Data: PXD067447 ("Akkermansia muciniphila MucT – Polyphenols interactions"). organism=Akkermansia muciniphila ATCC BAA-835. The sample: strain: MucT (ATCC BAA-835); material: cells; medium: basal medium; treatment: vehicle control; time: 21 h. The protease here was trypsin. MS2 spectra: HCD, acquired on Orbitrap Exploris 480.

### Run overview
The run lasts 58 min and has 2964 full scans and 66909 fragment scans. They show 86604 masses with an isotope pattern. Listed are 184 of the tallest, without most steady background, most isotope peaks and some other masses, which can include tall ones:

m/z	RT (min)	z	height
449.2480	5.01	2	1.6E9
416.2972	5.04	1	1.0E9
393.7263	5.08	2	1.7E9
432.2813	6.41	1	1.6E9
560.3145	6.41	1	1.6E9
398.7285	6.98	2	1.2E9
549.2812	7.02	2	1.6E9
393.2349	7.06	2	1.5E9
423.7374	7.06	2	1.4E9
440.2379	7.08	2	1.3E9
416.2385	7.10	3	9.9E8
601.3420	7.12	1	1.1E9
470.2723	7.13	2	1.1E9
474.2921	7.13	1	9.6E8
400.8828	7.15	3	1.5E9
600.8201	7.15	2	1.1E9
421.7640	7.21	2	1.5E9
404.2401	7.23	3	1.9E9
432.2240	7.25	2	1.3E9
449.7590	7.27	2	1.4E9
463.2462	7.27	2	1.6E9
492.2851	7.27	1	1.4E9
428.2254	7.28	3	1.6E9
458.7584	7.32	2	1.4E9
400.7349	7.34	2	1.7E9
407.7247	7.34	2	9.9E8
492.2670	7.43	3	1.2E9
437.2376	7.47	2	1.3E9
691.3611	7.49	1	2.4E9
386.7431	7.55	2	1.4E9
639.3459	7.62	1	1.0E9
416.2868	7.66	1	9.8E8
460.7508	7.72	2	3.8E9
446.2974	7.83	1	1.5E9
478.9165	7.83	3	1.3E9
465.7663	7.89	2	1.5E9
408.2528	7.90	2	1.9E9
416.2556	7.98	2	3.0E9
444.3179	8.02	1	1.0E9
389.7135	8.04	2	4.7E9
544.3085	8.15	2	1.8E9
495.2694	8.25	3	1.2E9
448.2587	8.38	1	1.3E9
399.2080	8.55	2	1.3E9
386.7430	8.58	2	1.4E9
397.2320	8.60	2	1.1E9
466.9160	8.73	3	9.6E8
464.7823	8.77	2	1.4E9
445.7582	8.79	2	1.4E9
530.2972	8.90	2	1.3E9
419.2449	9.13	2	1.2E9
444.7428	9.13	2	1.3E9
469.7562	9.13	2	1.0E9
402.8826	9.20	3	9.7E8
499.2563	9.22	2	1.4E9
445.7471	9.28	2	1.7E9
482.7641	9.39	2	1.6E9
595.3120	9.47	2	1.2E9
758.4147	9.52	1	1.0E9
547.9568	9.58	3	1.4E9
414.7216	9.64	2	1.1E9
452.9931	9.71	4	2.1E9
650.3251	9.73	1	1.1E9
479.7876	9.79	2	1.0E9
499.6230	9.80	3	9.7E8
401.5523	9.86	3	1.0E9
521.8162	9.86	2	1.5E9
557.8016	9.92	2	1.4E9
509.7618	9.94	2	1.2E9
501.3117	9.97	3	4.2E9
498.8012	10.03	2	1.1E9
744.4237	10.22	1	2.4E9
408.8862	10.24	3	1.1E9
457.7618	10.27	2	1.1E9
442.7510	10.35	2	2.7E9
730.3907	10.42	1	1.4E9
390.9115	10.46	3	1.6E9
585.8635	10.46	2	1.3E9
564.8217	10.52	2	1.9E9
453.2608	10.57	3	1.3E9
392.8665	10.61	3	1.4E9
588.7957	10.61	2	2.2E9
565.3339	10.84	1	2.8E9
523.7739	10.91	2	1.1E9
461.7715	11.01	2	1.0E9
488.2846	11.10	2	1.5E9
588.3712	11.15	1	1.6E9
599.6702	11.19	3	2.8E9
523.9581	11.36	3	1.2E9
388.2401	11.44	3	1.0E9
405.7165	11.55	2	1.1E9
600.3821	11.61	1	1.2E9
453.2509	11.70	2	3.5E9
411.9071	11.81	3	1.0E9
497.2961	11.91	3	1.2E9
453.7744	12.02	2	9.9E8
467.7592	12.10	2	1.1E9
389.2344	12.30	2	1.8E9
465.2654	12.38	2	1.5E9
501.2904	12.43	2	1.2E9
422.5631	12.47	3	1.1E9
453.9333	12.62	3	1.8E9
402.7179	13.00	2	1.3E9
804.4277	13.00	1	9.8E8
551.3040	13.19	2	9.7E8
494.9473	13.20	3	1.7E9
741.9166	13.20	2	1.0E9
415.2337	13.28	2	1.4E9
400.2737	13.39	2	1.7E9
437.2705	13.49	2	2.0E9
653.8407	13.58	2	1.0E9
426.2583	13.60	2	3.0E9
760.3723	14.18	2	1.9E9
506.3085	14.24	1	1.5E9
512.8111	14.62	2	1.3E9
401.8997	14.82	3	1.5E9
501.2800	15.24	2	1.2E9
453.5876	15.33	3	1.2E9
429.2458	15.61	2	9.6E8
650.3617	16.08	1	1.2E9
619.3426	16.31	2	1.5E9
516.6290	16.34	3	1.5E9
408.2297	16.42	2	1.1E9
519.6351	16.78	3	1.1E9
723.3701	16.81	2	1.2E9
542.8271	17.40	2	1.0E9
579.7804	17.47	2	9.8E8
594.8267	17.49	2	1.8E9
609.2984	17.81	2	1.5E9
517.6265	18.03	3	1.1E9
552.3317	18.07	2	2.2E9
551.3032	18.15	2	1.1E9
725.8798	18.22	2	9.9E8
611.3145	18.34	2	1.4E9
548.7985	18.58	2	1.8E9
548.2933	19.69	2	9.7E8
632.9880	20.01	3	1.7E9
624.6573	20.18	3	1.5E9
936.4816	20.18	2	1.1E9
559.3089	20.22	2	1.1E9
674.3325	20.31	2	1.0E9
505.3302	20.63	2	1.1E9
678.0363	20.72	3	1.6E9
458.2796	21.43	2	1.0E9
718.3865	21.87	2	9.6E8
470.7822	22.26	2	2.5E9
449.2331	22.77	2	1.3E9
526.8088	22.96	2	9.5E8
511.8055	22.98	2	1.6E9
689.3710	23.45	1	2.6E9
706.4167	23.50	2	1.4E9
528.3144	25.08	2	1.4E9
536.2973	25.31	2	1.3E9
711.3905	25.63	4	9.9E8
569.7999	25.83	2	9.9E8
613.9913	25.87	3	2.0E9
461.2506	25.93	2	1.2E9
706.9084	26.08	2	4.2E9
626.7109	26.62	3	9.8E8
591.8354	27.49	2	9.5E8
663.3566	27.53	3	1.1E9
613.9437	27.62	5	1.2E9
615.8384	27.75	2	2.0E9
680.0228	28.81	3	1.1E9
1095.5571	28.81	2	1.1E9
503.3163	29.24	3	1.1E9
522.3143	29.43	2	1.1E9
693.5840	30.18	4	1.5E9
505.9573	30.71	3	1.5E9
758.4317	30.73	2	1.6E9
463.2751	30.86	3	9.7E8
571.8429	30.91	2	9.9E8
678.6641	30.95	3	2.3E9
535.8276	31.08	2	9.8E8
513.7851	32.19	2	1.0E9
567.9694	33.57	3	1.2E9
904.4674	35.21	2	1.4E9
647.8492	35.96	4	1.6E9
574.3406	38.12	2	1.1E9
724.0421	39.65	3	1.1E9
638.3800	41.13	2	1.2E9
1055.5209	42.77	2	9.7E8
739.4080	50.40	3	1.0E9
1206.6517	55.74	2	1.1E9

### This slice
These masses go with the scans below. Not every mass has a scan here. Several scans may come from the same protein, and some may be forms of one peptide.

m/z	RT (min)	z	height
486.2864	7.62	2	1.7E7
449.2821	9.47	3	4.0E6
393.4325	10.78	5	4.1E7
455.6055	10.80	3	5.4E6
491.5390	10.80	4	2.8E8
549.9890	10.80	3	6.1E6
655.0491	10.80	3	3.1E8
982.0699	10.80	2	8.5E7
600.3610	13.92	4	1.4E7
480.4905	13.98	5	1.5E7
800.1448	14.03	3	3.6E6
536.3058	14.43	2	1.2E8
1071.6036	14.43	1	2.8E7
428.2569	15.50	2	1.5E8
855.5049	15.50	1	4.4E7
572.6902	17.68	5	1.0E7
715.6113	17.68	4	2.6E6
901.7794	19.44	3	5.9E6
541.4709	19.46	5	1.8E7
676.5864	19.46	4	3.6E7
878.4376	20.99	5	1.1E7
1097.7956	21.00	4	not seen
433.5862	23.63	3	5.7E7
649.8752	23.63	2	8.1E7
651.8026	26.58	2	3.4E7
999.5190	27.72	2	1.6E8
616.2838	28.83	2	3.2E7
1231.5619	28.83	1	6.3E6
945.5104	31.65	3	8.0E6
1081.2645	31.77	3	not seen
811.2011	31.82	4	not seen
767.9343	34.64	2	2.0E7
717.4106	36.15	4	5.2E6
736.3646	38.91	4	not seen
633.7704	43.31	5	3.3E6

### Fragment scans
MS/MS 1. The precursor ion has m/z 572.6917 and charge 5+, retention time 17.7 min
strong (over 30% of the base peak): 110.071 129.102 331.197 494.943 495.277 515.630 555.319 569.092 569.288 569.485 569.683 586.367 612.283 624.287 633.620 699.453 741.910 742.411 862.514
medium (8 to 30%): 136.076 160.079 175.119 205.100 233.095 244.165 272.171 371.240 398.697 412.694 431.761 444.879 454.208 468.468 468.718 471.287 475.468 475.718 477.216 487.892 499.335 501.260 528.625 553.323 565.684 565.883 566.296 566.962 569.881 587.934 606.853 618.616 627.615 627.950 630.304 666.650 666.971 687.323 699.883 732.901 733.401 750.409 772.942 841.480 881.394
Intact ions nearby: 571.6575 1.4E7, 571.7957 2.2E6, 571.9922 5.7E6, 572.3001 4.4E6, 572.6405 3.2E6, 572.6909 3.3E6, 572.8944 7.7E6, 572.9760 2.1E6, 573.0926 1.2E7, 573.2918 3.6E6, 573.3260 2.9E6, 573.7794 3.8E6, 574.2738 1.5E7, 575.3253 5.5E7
Peak annotations: 175.119: y1, 272.171: y2, 371.240: y3, 499.335: y4, 586.367: y5, 699.453: y6, 862.514: y7, 431.761: y7^2, 699.883: y11^2, 750.409: y12^2, 501.260: b4, 630.304: b5, 687.323: b6, 412.694: b7^2, 477.216: b8^2, 612.283: b11^2, 454.208: b12^3, 487.892: b13^3, 881.394: b15^2, 587.934: b15^3, 633.620: b16^3, 569.092: precursor-H2O^5, 569.288: precursor-NH3^5, 110.071: imm(H), 136.076: imm(Y), 569.485: precursor-NH3^5 13C, 569.683: precursor-NH3^5 13C2, 569.881: precursor-NH3^5 13C3
Call: RMVNEGHEVGNHTWNHVYLSKVPR (very high, 99%)

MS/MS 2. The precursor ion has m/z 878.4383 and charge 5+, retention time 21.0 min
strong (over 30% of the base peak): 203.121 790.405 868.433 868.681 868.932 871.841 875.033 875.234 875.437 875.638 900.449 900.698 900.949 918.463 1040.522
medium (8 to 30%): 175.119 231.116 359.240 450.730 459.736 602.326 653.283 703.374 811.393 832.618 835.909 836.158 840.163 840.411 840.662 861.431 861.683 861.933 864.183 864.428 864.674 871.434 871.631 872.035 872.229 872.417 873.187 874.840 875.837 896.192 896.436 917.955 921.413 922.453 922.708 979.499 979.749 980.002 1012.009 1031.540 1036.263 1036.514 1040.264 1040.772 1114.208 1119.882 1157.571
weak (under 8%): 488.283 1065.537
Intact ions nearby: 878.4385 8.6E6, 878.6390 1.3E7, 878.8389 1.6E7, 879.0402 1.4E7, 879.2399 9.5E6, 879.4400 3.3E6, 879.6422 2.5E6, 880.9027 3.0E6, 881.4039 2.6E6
Peak annotations: 175.119: y1, 359.240: y3, 488.283: y4, 602.326: y5, 703.374: y6, 790.405: y7, 918.463: y8, 459.736: y8^2, 1031.540: y9, 231.116: b2, 653.283: b12^2, 921.413: b16^2, 811.393: b21^3, 1119.882: b29^3, 1157.571: b30^3, 900.449: y8-H2O, 450.730: y8-H2O^2, 203.121: a2, 874.840: precursor-H2O^5, 875.033: precursor-NH3^5, 875.234: precursor-NH3^5 13C, 875.437: precursor-NH3^5 13C2, 875.638: precursor-NH3^5 13C3
Call: MVNEGHEVGNHTWNHVYLSKVPREKAESQLQSTNEAIR (high, 90%)

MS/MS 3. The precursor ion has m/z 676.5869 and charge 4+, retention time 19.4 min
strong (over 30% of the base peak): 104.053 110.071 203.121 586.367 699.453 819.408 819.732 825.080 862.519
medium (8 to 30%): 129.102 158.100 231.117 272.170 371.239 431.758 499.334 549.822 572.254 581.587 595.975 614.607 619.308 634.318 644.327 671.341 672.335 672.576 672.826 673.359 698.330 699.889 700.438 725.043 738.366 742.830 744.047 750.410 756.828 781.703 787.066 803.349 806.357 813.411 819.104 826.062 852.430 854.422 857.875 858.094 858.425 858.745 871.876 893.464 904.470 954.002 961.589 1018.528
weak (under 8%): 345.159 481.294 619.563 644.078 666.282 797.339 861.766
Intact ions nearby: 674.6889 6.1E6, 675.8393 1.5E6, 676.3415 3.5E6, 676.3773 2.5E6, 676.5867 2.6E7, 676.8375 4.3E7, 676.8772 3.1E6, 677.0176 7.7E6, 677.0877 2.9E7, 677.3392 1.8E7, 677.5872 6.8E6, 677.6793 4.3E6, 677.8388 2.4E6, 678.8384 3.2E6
Relative to scan 1, the neutral mass is about 156.10 Da lighter. Recurring here: scan 1's y3, y4, y5, y6, y7, y7^2, y11^2 and y12^2. Moved by the same mass, divided by the ion's charge: that scan's b4 to 345.159 (b3 here), b15^2 to 803.349 (b14^2 here), b16^3 to 581.587 (b15^3 here).
Peak annotations: 272.170: y2, 371.239: y3, 499.334: y4, 586.367: y5, 699.453: y6, 862.519: y7, 431.758: y7^2, 961.589: y8, 481.294: y8^2, 549.822: y9^2, 699.889: y11^2, 750.410: y12^2, 904.470: y15^2, 954.002: y16^2, 1018.528: y17^2, 725.043: y18^3, 744.047: y19^3, 787.066: y20^3, 825.080: y21^3, 858.094: y22^3, 231.117: b2, 345.159: b3, 797.339: b7, 803.349: b14^2, 871.876: b15^2, 581.587: b15^3, 614.607: b16^3, 203.121: a2, 672.335: precursor-NH3^4, 104.053: imm(M), 110.071: imm(H), 858.425: y22^3 13C
Call: MVNEGHEVGNHTWNHVYLSKVPR (very high, 99%)

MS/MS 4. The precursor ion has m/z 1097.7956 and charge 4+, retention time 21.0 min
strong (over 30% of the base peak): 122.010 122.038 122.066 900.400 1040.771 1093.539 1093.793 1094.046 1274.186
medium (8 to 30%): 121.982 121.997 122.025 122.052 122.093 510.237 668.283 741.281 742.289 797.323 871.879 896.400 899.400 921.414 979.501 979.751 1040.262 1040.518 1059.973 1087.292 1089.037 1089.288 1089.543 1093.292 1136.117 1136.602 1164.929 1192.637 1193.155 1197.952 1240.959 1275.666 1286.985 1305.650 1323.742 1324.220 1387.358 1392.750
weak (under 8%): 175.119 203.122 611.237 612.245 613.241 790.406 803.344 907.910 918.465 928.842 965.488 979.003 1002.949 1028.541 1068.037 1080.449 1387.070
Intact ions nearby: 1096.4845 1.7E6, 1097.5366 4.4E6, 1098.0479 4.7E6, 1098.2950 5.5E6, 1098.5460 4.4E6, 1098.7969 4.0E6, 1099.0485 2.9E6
Same neutral mass as scan 2, at another charge and at about the same time. Shared peaks include scan 2's b16^2, y1, y7 and y8.
Peak annotations: 175.119: y1, 790.406: y7, 918.465: y8, 979.003: y17^2, 1028.541: y18^2, 1136.117: y20^2, 1192.637: y21^2, 1274.186: y22^2, 1164.929: y30^3, 1197.952: y31^3, 1240.959: y32^3, 1305.650: y34^3, 668.283: b6, 797.323: b7, 896.400: b8, 803.344: b14^2, 871.879: b15^2, 921.414: b16^2, 1002.949: b17^2, 203.122: a2, 1093.292: precursor-H2O^4, 1093.539: precursor-NH3^4, 979.501: y17^2 13C, 1093.793: precursor-NH3^4 13C, 1094.046: precursor-NH3^4 13C2
Call: MVNEGHEVGNHTWNHVYLSKVPREKAESQLQSTNEAIR (high, 90%)

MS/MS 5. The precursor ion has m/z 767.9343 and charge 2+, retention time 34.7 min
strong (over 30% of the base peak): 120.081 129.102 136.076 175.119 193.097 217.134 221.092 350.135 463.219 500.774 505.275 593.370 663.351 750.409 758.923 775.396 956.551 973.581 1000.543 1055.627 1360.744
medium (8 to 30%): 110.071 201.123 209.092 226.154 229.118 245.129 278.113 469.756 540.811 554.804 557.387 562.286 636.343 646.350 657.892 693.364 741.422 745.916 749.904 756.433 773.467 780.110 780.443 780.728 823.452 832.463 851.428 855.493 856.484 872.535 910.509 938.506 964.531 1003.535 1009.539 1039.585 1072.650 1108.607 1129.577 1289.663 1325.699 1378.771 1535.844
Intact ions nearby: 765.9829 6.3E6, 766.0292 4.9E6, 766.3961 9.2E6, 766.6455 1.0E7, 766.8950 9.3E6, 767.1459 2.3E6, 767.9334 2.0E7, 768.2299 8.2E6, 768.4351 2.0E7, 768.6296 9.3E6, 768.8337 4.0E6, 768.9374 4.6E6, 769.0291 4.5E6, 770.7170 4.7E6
Peak annotations: 175.119: y1, 557.387: y4, 773.467: y6, 872.535: y7, 973.581: y8, 1072.650: y9, 593.370: y10^2, 657.892: y11^2, 221.092: b2, 350.135: b3, 463.219: b4, 562.286: b5, 1360.744: b12, 756.433: y6-NH3, 956.551: y8-NH3, 1055.627: y9-NH3, 193.097: a2, 758.923: precursor-H2O^2, 201.123: int VT, 136.076: imm(Y)
Call: GYELVTVSELIRR (very high, 99%)
Probably mixed in: LGDKRPAAEAVYNLFINATKKPLPVEPKEAVETAR (5+, m/z 768.03): 646.350: y6, 775.396: y7, 938.506: b9, 1000.543: y9, 1009.539: b10, 1108.607: b11, 1129.577: y10, 1325.699: y12, 1535.844: y14

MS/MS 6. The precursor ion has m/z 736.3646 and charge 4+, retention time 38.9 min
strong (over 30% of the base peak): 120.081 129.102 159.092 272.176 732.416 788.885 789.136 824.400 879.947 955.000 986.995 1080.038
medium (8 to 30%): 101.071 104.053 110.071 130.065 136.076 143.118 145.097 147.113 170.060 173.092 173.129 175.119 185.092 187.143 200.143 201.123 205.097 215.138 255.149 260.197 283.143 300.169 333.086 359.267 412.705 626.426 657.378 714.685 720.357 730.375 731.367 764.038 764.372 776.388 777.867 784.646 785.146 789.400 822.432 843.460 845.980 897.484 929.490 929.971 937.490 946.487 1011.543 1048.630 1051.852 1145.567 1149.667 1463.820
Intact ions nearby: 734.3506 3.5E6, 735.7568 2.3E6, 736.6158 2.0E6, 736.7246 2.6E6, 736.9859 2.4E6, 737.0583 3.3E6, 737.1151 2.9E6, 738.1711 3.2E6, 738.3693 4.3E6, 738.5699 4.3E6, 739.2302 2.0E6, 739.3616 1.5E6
Peak annotations: 175.119: y1, 843.460: y9, 657.378: y12^2, 822.432: y15^2, 879.947: y16^2, 929.490: y17^2, 986.995: y18^2, 1080.038: y19^2, 720.357: y19^3, 1145.567: y20^2, 764.038: y20^3, 205.097: b2, 300.169: y3-NH3, 104.053: imm(M), 120.081: imm(F), 159.092: imm(W), 764.372: y20^3 13C
Call: FGFTTVMWDVDTNDWRKPGSSVVAAR (high, 90%)

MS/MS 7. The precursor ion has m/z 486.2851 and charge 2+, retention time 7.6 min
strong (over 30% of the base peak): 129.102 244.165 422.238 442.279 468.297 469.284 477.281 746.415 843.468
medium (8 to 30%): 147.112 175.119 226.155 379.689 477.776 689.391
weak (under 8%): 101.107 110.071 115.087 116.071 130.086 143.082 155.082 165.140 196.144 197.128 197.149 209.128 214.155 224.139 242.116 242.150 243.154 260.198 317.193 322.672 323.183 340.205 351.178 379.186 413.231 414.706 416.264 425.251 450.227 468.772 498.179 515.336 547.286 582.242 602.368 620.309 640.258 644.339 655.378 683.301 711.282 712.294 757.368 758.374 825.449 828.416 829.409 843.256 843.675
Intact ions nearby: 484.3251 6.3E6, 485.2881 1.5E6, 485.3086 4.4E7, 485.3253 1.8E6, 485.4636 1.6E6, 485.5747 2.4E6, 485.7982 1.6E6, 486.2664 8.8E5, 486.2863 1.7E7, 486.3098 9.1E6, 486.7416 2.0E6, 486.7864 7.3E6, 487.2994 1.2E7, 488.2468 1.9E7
Peak annotations: 175.119: y1, 317.193: y3, 416.264: y4, 515.336: y5, 602.368: y6, 689.391: y7, 746.415: y8, 843.468: y9, 422.238: y9^2, 226.155: b2, 655.378: b7, 413.231: y9-H2O^2, 209.128: b2-NH3, 101.107: a1, 477.281: precursor-H2O^2, 477.776: precursor-NH3^2, 155.082: int PG, 242.116: int PGS, 242.150: int VAA
Call: KPGSSVVAAR (very high, 99%)
Probably mixed in: AAAHCQELK (2+, m/z 485.74): 143.082: b2, 147.112: y1, 260.198: y2, 351.178: b4, 582.242: b6, 620.309: y5, 757.368: y6

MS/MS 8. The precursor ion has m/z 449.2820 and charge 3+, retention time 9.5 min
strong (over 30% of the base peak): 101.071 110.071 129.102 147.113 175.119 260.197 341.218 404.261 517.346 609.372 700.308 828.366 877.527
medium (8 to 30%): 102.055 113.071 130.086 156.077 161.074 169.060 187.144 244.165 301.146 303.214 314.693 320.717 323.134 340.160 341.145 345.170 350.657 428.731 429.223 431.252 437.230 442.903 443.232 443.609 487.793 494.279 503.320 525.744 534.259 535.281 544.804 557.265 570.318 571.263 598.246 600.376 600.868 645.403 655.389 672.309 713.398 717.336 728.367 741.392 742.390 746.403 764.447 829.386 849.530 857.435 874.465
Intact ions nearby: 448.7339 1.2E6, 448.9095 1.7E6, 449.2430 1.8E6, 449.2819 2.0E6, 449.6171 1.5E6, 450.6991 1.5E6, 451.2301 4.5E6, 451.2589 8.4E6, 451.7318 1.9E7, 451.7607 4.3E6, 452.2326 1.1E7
Peak annotations: 147.113: y1, 244.165: y2, 341.218: y3, 609.372: y11^2, 764.447: b7, 503.320: b9^2, 129.102: y1-H2O, 130.086: y1-NH3, 600.868: y11-NH3^2, 443.609: precursor-NH3^3
Call: KPDRPAVKLPPK (high, 90%)
Probably mixed in: GMRPEEQITKR (3+, m/z 448.91): 175.119: y1, 303.214: y2, 345.170: b3, 404.261: y3, 517.346: y4, 571.263: b5, 645.403: y5, 700.308: b6, 828.366: b7

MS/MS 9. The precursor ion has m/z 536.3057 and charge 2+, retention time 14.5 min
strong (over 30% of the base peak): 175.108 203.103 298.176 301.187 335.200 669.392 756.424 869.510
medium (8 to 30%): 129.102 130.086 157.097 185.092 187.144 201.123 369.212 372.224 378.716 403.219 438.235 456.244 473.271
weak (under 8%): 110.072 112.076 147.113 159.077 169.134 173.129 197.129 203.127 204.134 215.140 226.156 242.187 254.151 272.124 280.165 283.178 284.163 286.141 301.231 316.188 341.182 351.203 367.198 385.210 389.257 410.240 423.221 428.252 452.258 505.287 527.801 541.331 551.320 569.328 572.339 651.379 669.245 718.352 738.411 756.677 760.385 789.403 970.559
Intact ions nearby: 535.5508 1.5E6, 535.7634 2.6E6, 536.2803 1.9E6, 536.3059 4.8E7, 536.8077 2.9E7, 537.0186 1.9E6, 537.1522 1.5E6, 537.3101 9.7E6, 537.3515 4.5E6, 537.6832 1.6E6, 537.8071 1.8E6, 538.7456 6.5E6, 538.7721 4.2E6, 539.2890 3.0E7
Peak annotations: 147.113: y1, 204.134: y2, 301.187: y3, 372.224: y4, 473.271: y5, 572.339: y6, 669.392: y7, 335.200: y7^2, 756.424: y8, 378.716: y8^2, 869.510: y9, 970.559: y10, 203.103: b2, 316.188: b3, 403.219: b4, 129.102: y1-H2O, 130.086: y1-NH3, 283.178: y3-H2O, 284.163: y3-NH3, 456.244: y5-NH3, 651.379: y7-H2O, 738.411: y8-H2O, 185.092: b2-H2O, 298.176: b3-H2O, 385.210: b4-H2O, 175.108: a2, 169.134: int PV-CO, 173.129: int IS-CO, 187.144: int TI-CO, 197.129: int PV, 201.123: int IS, 215.140: int TI, 369.212: int PVTA
Call: TTISPVTAPGK (very high, 99%)

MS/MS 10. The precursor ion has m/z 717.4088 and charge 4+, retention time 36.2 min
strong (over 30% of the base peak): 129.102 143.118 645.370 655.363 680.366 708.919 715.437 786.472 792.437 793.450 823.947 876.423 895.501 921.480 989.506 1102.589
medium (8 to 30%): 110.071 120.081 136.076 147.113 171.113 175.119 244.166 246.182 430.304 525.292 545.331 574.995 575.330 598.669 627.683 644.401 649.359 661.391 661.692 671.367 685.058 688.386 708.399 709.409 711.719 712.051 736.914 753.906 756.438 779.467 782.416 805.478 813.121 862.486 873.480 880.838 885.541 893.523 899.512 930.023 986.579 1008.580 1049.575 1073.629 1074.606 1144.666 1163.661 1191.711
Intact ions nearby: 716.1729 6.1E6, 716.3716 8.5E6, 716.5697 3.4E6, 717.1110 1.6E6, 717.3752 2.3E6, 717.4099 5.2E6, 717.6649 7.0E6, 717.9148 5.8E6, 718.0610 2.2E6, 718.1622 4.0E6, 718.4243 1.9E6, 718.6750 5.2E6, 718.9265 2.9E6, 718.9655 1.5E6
Peak annotations: 147.113: y1, 246.182: y2, 430.304: y4, 545.331: y5, 644.401: y6, 715.437: y7, 786.472: y8, 885.541: y9, 986.579: y10, 1073.629: y11, 1144.666: y12, 823.947: y16^2, 873.480: y17^2, 930.023: y18^2, 1163.661: y23^2, 899.512: y27^3, 171.113: b2, 782.416: b9, 895.501: b10, 1008.580: b11, 736.914: b15^2, 793.450: b16^2, 574.995: b17^3, 598.669: b18^3, 627.683: b19^3, 129.102: y1-H2O, 143.118: a2, 110.071: imm(H), 575.330: b17^3 13C
Call: AVNGAKPGSIILVHDIHASTVAAVDAIVK (very high, 99%)
Probably mixed in: GYERQIEILKEFGVNSIR (3+, m/z 717.73): 175.119: y1, 645.370: y6, 792.437: y7, 876.423: b7, 921.480: y8, 989.506: b8, 1049.575: y9, 1102.589: b9

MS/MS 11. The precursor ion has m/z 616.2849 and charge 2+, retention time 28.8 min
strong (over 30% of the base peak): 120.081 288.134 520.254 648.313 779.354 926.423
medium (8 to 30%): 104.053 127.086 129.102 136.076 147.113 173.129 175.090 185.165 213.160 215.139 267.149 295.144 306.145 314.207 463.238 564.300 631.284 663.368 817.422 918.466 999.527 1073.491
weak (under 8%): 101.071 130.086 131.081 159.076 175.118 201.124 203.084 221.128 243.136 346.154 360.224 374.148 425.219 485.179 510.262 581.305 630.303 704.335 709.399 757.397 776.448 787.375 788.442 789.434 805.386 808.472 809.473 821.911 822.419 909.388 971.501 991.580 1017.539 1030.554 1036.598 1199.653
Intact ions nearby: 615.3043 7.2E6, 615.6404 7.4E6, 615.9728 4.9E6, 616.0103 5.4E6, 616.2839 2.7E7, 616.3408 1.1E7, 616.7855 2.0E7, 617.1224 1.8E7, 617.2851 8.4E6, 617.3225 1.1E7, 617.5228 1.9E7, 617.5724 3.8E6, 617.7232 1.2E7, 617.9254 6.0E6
Peak annotations: 147.113: y1, 360.224: y3, 463.238: y4, 520.254: y5, 648.313: y6, 779.354: y7, 926.423: y8, 1073.491: y9, 159.076: b2, 306.145: b3, 129.102: y1-H2O, 130.086: y1-NH3, 631.284: y6-NH3, 909.388: y8-NH3, 288.134: b3-H2O, 131.081: a2, 267.149: int FF-CO, 295.144: int FF, 374.148: int GCNV, 101.071: imm(Q), 104.053: imm(M), 120.081: imm(F)
Call: GTFFMQGCNVK (very high, 99%)
Probably mixed in: IETDKLGVDVLVTSTQK (3+, m/z 616.01): 243.136: b2, 564.300: y5, 663.368: y6, 776.448: y7, 971.501: b9

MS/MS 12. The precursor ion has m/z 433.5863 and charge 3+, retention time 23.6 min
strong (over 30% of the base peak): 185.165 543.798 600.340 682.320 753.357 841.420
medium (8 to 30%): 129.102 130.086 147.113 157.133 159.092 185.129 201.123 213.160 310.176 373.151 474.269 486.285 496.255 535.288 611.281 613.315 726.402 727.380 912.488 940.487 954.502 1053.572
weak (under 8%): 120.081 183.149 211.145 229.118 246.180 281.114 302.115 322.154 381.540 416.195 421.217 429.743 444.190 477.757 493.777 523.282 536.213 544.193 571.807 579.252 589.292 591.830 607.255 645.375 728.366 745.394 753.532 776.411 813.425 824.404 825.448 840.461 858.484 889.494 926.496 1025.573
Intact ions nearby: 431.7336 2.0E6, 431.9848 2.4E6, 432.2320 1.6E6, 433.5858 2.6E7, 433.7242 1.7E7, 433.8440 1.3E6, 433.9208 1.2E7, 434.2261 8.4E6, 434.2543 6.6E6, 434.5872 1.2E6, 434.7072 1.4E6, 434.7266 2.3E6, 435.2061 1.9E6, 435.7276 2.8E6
Peak annotations: 147.113: y1, 246.180: y2, 474.269: y4, 589.292: y5, 745.394: y6, 858.484: y7, 429.743: y7^2, 486.285: y8^2, 543.798: y9^2, 600.340: y10^2, 213.160: b2, 1053.572: b9, 129.102: y1-H2O, 130.086: y1-NH3, 727.380: y6-H2O, 728.366: y6-NH3, 840.461: y7-H2O, 535.288: y9-NH3^2, 591.830: y10-NH3^2, 310.176: b3-H2O, 185.165: a2, 1025.573: a9, 201.123: int LD-CO, 229.118: int LD
Call: VLDILRDNNVK (very high, 99%)

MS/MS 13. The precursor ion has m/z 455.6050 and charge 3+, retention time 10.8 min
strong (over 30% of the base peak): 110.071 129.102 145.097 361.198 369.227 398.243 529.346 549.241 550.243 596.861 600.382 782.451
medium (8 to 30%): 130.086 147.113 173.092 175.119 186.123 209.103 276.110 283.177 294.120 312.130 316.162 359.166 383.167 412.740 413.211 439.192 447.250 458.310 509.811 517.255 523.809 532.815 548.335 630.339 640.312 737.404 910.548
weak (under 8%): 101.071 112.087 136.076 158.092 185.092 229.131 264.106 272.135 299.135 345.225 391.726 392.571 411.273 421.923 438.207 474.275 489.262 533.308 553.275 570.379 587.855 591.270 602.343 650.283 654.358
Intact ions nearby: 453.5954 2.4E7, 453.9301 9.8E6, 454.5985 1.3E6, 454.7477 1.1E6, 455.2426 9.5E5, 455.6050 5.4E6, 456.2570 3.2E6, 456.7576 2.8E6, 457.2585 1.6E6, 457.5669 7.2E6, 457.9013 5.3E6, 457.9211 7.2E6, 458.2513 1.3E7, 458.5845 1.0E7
Peak annotations: 147.113: y1, 782.451: y7, 391.726: y7^2, 910.548: y8, 548.335: y10^2, 596.861: y11^2, 398.243: y11^3, 421.923: y12^3, 173.092: b2, 129.102: y1-H2O, 130.086: y1-NH3, 587.855: y11-H2O^2, 283.177: b6-H2O^2, 145.097: a2, 411.273: int PGKK, 112.087: imm(R-NH3)
Call: TAPGKKPDRPAVK (very high, 99%)

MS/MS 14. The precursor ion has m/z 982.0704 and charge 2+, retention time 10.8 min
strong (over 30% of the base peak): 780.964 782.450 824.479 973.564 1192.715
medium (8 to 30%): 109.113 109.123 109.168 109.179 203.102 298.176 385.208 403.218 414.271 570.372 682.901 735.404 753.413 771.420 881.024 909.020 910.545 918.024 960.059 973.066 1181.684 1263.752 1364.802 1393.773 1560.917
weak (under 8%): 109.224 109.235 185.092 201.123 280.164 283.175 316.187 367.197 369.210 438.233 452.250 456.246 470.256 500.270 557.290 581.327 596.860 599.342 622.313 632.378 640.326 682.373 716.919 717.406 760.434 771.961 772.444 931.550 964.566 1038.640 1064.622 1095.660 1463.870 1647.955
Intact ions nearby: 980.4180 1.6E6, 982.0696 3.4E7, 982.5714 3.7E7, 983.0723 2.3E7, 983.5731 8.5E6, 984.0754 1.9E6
Against scan 13, this peptide measures about 598.33 Da heavier. The two peak together, so the shorter may have broken off the longer in the ion source. Recurring here: scan 13's y7, y8 and y11^2. Shifted by that mass: that scan's b2 to 771.420 (b8 here).
Peak annotations: 414.271: y4, 570.372: y5, 782.450: y7, 910.545: y8, 1038.640: y9, 1095.660: y10, 1192.715: y11, 596.860: y11^2, 1263.752: y12, 632.378: y12^2, 1364.802: y13, 682.901: y13^2, 1463.870: y14, 1560.917: y15, 780.964: y15^2, 1647.955: y16, 824.479: y16^2, 881.024: y17^2, 931.550: y18^2, 203.102: b2, 316.187: b3, 403.218: b4, 500.270: b5, 599.342: b6, 771.420: b8, 1181.684: b12, 1393.773: b14, 909.020: b18^2, 771.961: y15-H2O^2, 772.444: y15-NH3^2, 185.092: b2-H2O, 298.176: b3-H2O, 385.208: b4-H2O, 581.327: b6-H2O, 682.373: b7-H2O, 753.413: b8-H2O, 973.066: precursor-H2O^2, 973.564: precursor-NH3^2, 201.123: int IS, 283.175: int PGK, 369.210: int PVTA
Call: TTISPVTAPGKKPDRPAVK (very high, 99%)

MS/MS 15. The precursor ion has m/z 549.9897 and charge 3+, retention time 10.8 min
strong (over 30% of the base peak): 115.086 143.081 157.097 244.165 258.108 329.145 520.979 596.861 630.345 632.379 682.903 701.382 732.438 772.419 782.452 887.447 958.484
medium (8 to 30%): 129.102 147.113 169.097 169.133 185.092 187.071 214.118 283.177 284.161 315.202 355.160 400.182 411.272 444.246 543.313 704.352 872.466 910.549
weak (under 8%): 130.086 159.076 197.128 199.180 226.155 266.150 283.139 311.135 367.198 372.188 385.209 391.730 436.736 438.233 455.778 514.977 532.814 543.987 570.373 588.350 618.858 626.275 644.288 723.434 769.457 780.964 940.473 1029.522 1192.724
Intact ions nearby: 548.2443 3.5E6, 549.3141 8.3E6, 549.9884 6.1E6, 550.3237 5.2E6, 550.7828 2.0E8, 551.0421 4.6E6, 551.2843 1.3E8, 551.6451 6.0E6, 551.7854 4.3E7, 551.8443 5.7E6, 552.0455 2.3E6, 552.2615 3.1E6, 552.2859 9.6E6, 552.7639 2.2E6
Against scan 13, the neutral mass is about 283.15 Da heavier. The two peak together, so the shorter may have broken off the longer in the ion source. Recurring here: that scan's y1, y7, y7^2, y8 and y11^2.
Peak annotations: 147.113: y1, 570.373: y5, 782.452: y7, 391.730: y7^2, 910.549: y8, 455.778: y8^2, 1192.724: y11, 596.861: y11^2, 632.379: y12^2, 682.903: y13^2, 732.438: y14^2, 780.964: y15^2, 520.979: y15^3, 185.092: b2, 284.161: b3, 385.209: b4, 129.102: y1-H2O, 130.086: y1-NH3, 588.350: y11-NH3^2, 723.434: y14-H2O^2, 266.150: b3-H2O, 367.198: b4-H2O, 438.233: b5-H2O, 157.097: a2, 543.987: precursor-H2O^3, 283.177: int PGK, 411.272: int PGKK
Call: SPVTAPGKKPDRPAVK (very high, 99%)

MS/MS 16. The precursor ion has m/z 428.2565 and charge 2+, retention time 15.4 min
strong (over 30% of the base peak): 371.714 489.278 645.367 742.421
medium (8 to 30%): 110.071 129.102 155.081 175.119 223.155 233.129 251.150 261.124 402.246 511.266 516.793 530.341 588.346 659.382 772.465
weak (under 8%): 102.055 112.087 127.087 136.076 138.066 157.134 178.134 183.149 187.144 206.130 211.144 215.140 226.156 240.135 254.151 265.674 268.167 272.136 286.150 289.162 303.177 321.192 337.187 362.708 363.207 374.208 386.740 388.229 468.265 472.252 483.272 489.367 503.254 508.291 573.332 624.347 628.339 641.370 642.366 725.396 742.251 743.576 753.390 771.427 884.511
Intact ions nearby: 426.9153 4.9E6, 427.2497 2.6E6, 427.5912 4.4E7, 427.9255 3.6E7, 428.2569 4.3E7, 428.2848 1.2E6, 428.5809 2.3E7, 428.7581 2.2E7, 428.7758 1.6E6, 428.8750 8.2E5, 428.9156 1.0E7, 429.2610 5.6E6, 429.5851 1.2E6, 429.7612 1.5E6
Peak annotations: 175.119: y1, 289.162: y2, 388.229: y3, 489.278: y4, 588.346: y5, 645.367: y6, 742.421: y7, 371.714: y7^2, 211.144: b2, 268.167: b3, 272.136: y2-NH3, 472.252: y4-NH3, 628.339: y6-NH3, 725.396: y7-NH3, 362.708: y7-H2O^2, 183.149: a2, 127.087: int PG-CO, 155.081: int PG, 254.151: int PGV, 112.087: imm(R-NH3)
Call: IPGVTVNR (very high, 99%)
Probably mixed in: HLPYIEKVQR (3+, m/z 428.25): 251.150: b2, 303.177: y2, 402.246: y3, 511.266: b4, 530.341: y4, 624.347: b5, 659.382: y5, 753.390: b6, 772.465: y6

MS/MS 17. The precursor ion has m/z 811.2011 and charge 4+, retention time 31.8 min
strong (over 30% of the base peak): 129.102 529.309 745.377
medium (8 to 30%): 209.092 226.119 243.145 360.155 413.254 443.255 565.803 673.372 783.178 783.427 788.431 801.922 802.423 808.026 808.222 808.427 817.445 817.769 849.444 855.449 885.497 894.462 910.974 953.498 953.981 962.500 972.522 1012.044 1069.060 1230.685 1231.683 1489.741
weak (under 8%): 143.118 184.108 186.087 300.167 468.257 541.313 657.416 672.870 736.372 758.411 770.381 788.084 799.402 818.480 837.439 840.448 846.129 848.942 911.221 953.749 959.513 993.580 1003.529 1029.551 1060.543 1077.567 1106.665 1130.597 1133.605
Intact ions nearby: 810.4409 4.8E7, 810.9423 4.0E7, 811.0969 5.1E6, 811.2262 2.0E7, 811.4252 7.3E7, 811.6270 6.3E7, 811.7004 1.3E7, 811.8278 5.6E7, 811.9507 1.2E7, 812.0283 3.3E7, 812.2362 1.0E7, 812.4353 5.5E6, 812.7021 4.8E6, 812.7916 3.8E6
Peak annotations: 468.257: y9^2, 799.402: y15^2, 848.942: y16^2, 962.500: y18^2, 802.423: y23^3, 1106.665: b11, 953.498: y18-H2O^2, 849.444: y16^2 13C
Call: IPGVTVNRVAVPDKVVALTFDDGPHGTLTPR (low, 60%) / anything else (low, 40%)
Probably mixed in: NKGINGADAQEALDRVGITVNKNAIPFDTGSPMKPSGIR (5+, m/z 811.22): 243.145: b2, 300.167: b3, 529.309: y5, 770.381: b8, 885.497: y8, 972.522: y9, 1029.551: y10, 1130.597: y11, 1489.741: y14

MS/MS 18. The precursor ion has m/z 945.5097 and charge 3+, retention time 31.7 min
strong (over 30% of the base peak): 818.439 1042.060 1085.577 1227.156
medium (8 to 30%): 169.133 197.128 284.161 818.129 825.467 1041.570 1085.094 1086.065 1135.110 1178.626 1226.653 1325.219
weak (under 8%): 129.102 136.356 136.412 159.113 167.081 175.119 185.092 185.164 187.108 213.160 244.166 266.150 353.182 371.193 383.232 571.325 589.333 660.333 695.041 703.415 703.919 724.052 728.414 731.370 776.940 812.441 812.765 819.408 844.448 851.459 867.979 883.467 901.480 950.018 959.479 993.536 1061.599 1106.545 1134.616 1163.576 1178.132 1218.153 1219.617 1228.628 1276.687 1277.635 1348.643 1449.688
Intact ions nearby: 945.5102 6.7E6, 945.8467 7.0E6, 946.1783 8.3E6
Peak annotations: 175.119: y1, 703.415: y13^2, 867.979: y16^2, 1041.570: y19^2, 1085.094: y20^2, 1134.616: y21^2, 1178.132: y22^2, 1226.653: y23^2, 187.108: b2, 284.161: b3, 383.232: b4, 571.325: y5-NH3, 589.333: y11-H2O^2, 1218.153: y23-NH3^2, 266.150: b3-H2O, 159.113: a2, 703.919: y13^2 13C
Call: SVPVPSVSPSYNNTPLSPRIPGVTVNR (high, 90%)

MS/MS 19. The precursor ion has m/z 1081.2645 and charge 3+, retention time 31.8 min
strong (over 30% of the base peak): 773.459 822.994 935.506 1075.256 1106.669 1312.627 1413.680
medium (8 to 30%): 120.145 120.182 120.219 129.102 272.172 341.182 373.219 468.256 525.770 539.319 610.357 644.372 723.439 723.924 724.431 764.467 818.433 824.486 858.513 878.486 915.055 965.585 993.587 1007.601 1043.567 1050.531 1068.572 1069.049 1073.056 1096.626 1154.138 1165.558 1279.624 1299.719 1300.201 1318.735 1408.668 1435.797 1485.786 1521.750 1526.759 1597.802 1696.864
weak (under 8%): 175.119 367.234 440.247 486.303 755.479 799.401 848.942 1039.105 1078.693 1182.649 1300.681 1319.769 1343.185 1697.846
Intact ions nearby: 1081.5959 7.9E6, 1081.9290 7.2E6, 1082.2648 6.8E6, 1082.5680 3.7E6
Peak annotations: 175.119: y1, 272.172: y2, 373.219: y3, 486.303: y4, 644.372: y6, 878.486: y8, 935.506: y9, 468.256: y9^2, 1050.531: y10, 525.770: y10^2, 1165.558: y11, 1312.627: y12, 1413.680: y13, 1526.759: y14, 1597.802: y15, 799.401: y15^2, 1696.864: y16, 848.942: y16^2, 1043.567: y30^3, 367.234: b4, 1007.601: b10, 1106.669: b11, 723.924: b14^2, 773.459: b15^2, 822.994: b16^2, 858.513: b17^2, 915.055: b18^2, 965.585: b19^2, 1039.105: b20^2, 1096.626: b21^2, 1154.138: b22^2, 1182.649: b23^2, 1075.256: precursor-H2O^3, 341.182: int PDK, 440.247: int VPDK, 539.319: int PDKVV, 610.357: int PDKVVA, 724.431: b14^2 13C
Call: IPGVTVNRVAVPDKVVALTFDDGPHGTLTPR (very high, 99%)

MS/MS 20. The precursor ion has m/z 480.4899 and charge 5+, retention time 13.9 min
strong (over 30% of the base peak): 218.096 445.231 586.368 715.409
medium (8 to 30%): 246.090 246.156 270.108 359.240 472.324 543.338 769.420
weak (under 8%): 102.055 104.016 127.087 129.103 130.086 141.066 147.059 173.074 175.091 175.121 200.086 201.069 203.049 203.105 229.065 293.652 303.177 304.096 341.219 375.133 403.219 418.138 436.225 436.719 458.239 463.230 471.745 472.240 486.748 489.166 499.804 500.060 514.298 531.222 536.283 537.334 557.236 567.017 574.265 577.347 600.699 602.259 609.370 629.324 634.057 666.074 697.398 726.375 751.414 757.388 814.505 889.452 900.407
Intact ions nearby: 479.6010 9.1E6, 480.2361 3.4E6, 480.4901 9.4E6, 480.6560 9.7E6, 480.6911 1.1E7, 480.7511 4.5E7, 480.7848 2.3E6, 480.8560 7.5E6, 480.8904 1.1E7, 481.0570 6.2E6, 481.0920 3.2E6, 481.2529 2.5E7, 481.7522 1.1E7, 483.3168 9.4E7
Relative to scan 14, the neutral mass is about 435.29 Da heavier. Recurring here: that scan's b2 and b4. Shifted by that mass, divided by the ion's charge: scan 14's y11^2 to 814.505 (y15^2 here).
Peak annotations: 341.219: y3, 609.370: y11^2, 814.505: y15^2, 543.338: y15^3, 567.017: y16^3, 600.699: y17^3, 666.074: y19^3, 203.105: b2, 403.219: b4, 129.103: y1-H2O, 130.086: y1-NH3
Call: TTISPVTAPGKKPDRPAVKLPPK (high, 90%)

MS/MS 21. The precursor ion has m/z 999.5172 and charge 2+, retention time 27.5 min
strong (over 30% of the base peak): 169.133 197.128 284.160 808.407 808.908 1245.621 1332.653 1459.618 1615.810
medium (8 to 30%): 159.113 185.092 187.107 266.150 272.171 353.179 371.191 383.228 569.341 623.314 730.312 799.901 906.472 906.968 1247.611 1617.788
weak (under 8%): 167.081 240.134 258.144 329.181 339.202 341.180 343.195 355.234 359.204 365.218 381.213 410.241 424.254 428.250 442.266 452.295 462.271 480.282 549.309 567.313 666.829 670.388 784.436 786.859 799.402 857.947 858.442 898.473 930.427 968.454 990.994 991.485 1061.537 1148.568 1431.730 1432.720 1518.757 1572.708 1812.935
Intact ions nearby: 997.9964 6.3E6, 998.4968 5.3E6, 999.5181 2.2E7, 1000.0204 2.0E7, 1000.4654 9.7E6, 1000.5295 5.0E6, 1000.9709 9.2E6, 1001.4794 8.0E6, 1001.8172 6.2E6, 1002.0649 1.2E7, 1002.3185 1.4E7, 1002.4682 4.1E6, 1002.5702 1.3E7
Compared with scan 18, this peptide measures about 836.49 Da lighter. Shared peaks include scan 18's b2, b3 and b4. Shifted by that mass, divided by the ion's charge: scan 18's y19^2 to 623.314 (y11^2 here), y23^2 to 808.407 (y15^2 here).
Peak annotations: 272.171: y2, 359.204: y3, 569.341: y5, 670.388: y6, 784.436: y7, 898.473: y8, 1061.537: y9, 1148.568: y10, 1245.621: y11, 623.314: y11^2, 1332.653: y12, 666.829: y12^2, 1431.730: y13, 1518.757: y14, 1615.810: y15, 808.407: y15^2, 857.947: y16^2, 906.472: y17^2, 187.107: b2, 284.160: b3, 383.228: b4, 480.282: b5, 567.313: b6, 799.402: y15-H2O^2, 799.901: y15-NH3^2, 266.150: b3-H2O, 365.218: b4-H2O, 462.271: b5-H2O, 549.309: b6-H2O, 159.113: a2, 355.234: a4, 167.081: int PS-H2O, 169.133: int VP-CO, 185.092: int PS, 197.128: int VP, 371.191: int PSVS, 381.213: int PVPS, 808.908: y15^2 13C, 858.442: y16^2 13C, 906.968: y17^2 13C
Call: SVPVPSVSPSYNNTPLSPR (very high, 99%)

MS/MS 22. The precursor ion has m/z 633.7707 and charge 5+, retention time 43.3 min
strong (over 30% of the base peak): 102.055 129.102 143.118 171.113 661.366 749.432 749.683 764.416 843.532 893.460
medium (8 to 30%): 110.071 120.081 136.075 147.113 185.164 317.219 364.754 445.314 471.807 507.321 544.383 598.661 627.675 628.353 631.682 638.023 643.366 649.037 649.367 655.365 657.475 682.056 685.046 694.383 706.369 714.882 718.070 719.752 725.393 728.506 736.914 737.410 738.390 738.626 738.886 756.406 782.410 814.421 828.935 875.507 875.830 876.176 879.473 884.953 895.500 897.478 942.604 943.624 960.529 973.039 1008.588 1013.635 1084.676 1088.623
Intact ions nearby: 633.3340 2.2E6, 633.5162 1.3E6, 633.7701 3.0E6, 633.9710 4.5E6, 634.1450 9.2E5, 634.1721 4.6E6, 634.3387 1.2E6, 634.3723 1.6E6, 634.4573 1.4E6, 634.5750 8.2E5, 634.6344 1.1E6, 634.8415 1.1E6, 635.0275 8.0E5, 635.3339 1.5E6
Compared with scan 10, the neutral mass is about 298.21 Da heavier. Shared peaks include scan 10's b2, b9, b10, b11, b15^2, b19^3 and y1. Shifted by that mass: scan 10's y2 to 544.383 (y5 here), y4 to 728.506 (y7 here), y5 to 843.532 (y8 here), y6 to 942.604 (y9 here), y7 to 1013.635 (y10 here).
Peak annotations: 147.113: y1, 317.219: y3, 445.314: y4, 544.383: y5, 657.475: y6, 728.506: y7, 364.754: y7^2, 843.532: y8, 942.604: y9, 471.807: y9^2, 1013.635: y10, 507.321: y10^2, 1084.676: y11, 973.039: y19^2, 649.037: y19^3, 682.056: y20^3, 719.752: y21^3, 875.507: y26^3, 171.113: b2, 782.410: b9, 895.500: b10, 1008.588: b11, 736.914: b15^2, 627.675: b19^3, 661.366: b20^3, 694.383: b21^3, 718.070: b22^3, 129.102: y1-H2O, 764.416: b9-H2O, 143.118: a2, 110.071: imm(H), 649.367: y19^3 13C, 737.410: b15^2 13C
Call: AVNGAKPGSIILVHDIHASTVAAVDAIVKGLK (very high, 99%)

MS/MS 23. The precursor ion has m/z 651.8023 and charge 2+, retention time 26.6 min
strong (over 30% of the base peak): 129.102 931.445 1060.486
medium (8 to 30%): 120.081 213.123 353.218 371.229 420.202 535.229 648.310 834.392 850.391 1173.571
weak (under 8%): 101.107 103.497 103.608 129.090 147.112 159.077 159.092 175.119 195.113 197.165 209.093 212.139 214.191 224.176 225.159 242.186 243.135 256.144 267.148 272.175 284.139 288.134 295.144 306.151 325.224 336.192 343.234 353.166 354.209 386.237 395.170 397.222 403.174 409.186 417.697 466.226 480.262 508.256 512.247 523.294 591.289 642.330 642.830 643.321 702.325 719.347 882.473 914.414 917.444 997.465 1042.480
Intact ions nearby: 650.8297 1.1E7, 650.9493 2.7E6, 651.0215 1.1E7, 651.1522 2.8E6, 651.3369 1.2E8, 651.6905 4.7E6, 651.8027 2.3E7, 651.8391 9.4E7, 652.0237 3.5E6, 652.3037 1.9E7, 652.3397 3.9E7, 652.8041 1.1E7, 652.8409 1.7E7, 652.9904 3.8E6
Peak annotations: 147.112: y1, 591.289: y5, 719.347: y6, 850.391: y7, 997.465: y8, 159.077: b2, 129.102: y1-H2O, 702.325: y6-NH3, 288.134: b3-H2O, 101.107: imm(K), 120.081: imm(F)
Call: GTFFMQGC[+71.0371]NVK (very low, 35%) / anything else (moderate, 65%)

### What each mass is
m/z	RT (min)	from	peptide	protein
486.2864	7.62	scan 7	KPGSSVVAAR	Polysaccharide deacetylase (B2UL49)
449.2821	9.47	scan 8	KPDRPAVKLPPK	Polysaccharide deacetylase (B2UL49)
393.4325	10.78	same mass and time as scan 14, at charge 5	TTISPVTAPGKKPDRPAVK	Polysaccharide deacetylase (B2UL49)
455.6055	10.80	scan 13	TAPGKKPDRPAVK	Polysaccharide deacetylase (B2UL49)
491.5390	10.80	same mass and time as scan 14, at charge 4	TTISPVTAPGKKPDRPAVK	Polysaccharide deacetylase (B2UL49)
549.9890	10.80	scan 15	SPVTAPGKKPDRPAVK	Polysaccharide deacetylase (B2UL49)
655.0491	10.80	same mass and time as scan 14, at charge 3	TTISPVTAPGKKPDRPAVK	Polysaccharide deacetylase (B2UL49)
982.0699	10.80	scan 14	TTISPVTAPGKKPDRPAVK	Polysaccharide deacetylase (B2UL49)
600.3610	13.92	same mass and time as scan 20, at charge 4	TTISPVTAPGKKPDRPAVKLPPK	Polysaccharide deacetylase (B2UL49)
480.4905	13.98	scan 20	TTISPVTAPGKKPDRPAVKLPPK	Polysaccharide deacetylase (B2UL49)
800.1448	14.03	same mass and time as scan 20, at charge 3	TTISPVTAPGKKPDRPAVKLPPK	Polysaccharide deacetylase (B2UL49)
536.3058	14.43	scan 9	TTISPVTAPGK	Polysaccharide deacetylase (B2UL49)
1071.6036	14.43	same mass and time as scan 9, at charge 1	TTISPVTAPGK	Polysaccharide deacetylase (B2UL49)
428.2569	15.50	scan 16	IPGVTVNR	Polysaccharide deacetylase (B2UL49)
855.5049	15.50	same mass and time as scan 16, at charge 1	IPGVTVNR	Polysaccharide deacetylase (B2UL49)
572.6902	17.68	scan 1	RMVNEGHEVGNHTWNHVYLSKVPR	Polysaccharide deacetylase (B2UL49)
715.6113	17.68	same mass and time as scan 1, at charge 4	RMVNEGHEVGNHTWNHVYLSKVPR	Polysaccharide deacetylase (B2UL49)
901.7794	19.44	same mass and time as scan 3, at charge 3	MVNEGHEVGNHTWNHVYLSKVPR	Polysaccharide deacetylase (B2UL49)
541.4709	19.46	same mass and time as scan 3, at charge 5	MVNEGHEVGNHTWNHVYLSKVPR	Polysaccharide deacetylase (B2UL49)
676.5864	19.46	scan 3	MVNEGHEVGNHTWNHVYLSKVPR	Polysaccharide deacetylase (B2UL49)
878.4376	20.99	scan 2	MVNEGHEVGNHTWNHVYLSKVPREKAESQLQSTNEAIR	Polysaccharide deacetylase (B2UL49)
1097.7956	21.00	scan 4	MVNEGHEVGNHTWNHVYLSKVPREKAESQLQSTNEAIR	Polysaccharide deacetylase (B2UL49)
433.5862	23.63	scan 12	VLDILRDNNVK	Polysaccharide deacetylase (B2UL49)
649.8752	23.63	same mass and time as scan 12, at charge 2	VLDILRDNNVK	Polysaccharide deacetylase (B2UL49)
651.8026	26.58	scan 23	GTFFMQGC[+71.0371]NVK (only a guess)	Polysaccharide deacetylase (B2UL49), if the peptide is right
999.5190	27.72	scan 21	SVPVPSVSPSYNNTPLSPR	Polysaccharide deacetylase (B2UL49)
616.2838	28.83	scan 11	GTFFMQGCNVK	Polysaccharide deacetylase (B2UL49)
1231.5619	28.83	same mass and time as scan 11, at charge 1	GTFFMQGCNVK	Polysaccharide deacetylase (B2UL49)
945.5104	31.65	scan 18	SVPVPSVSPSYNNTPLSPRIPGVTVNR	Polysaccharide deacetylase (B2UL49)
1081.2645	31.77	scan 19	IPGVTVNRVAVPDKVVALTFDDGPHGTLTPR	Polysaccharide deacetylase (B2UL49)
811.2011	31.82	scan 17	IPGVTVNRVAVPDKVVALTFDDGPHGTLTPR (uncertain)	Polysaccharide deacetylase (B2UL49), if the peptide is right
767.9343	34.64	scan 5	GYELVTVSELIRR	Polysaccharide deacetylase (B2UL49)
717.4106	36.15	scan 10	AVNGAKPGSIILVHDIHASTVAAVDAIVK	Polysaccharide deacetylase (B2UL49)
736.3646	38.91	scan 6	FGFTTVMWDVDTNDWRKPGSSVVAAR	Polysaccharide deacetylase (B2UL49)
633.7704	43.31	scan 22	AVNGAKPGSIILVHDIHASTVAAVDAIVKGLK	Polysaccharide deacetylase (B2UL49)

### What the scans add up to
- Scans 1, 2, 3, 4, 5, 6, 7, 8, 9, 10, 11, 12, 13, 14, 15, 16, 18, 19, 20, 21 and 22: 20 peptides of Polysaccharide deacetylase (Amuc_1500, B2UL49). These scans cover residues 34-128, 136-174, 203-260 and 263-275 of its 320 residues. Scans 17 and 23 may belong here too.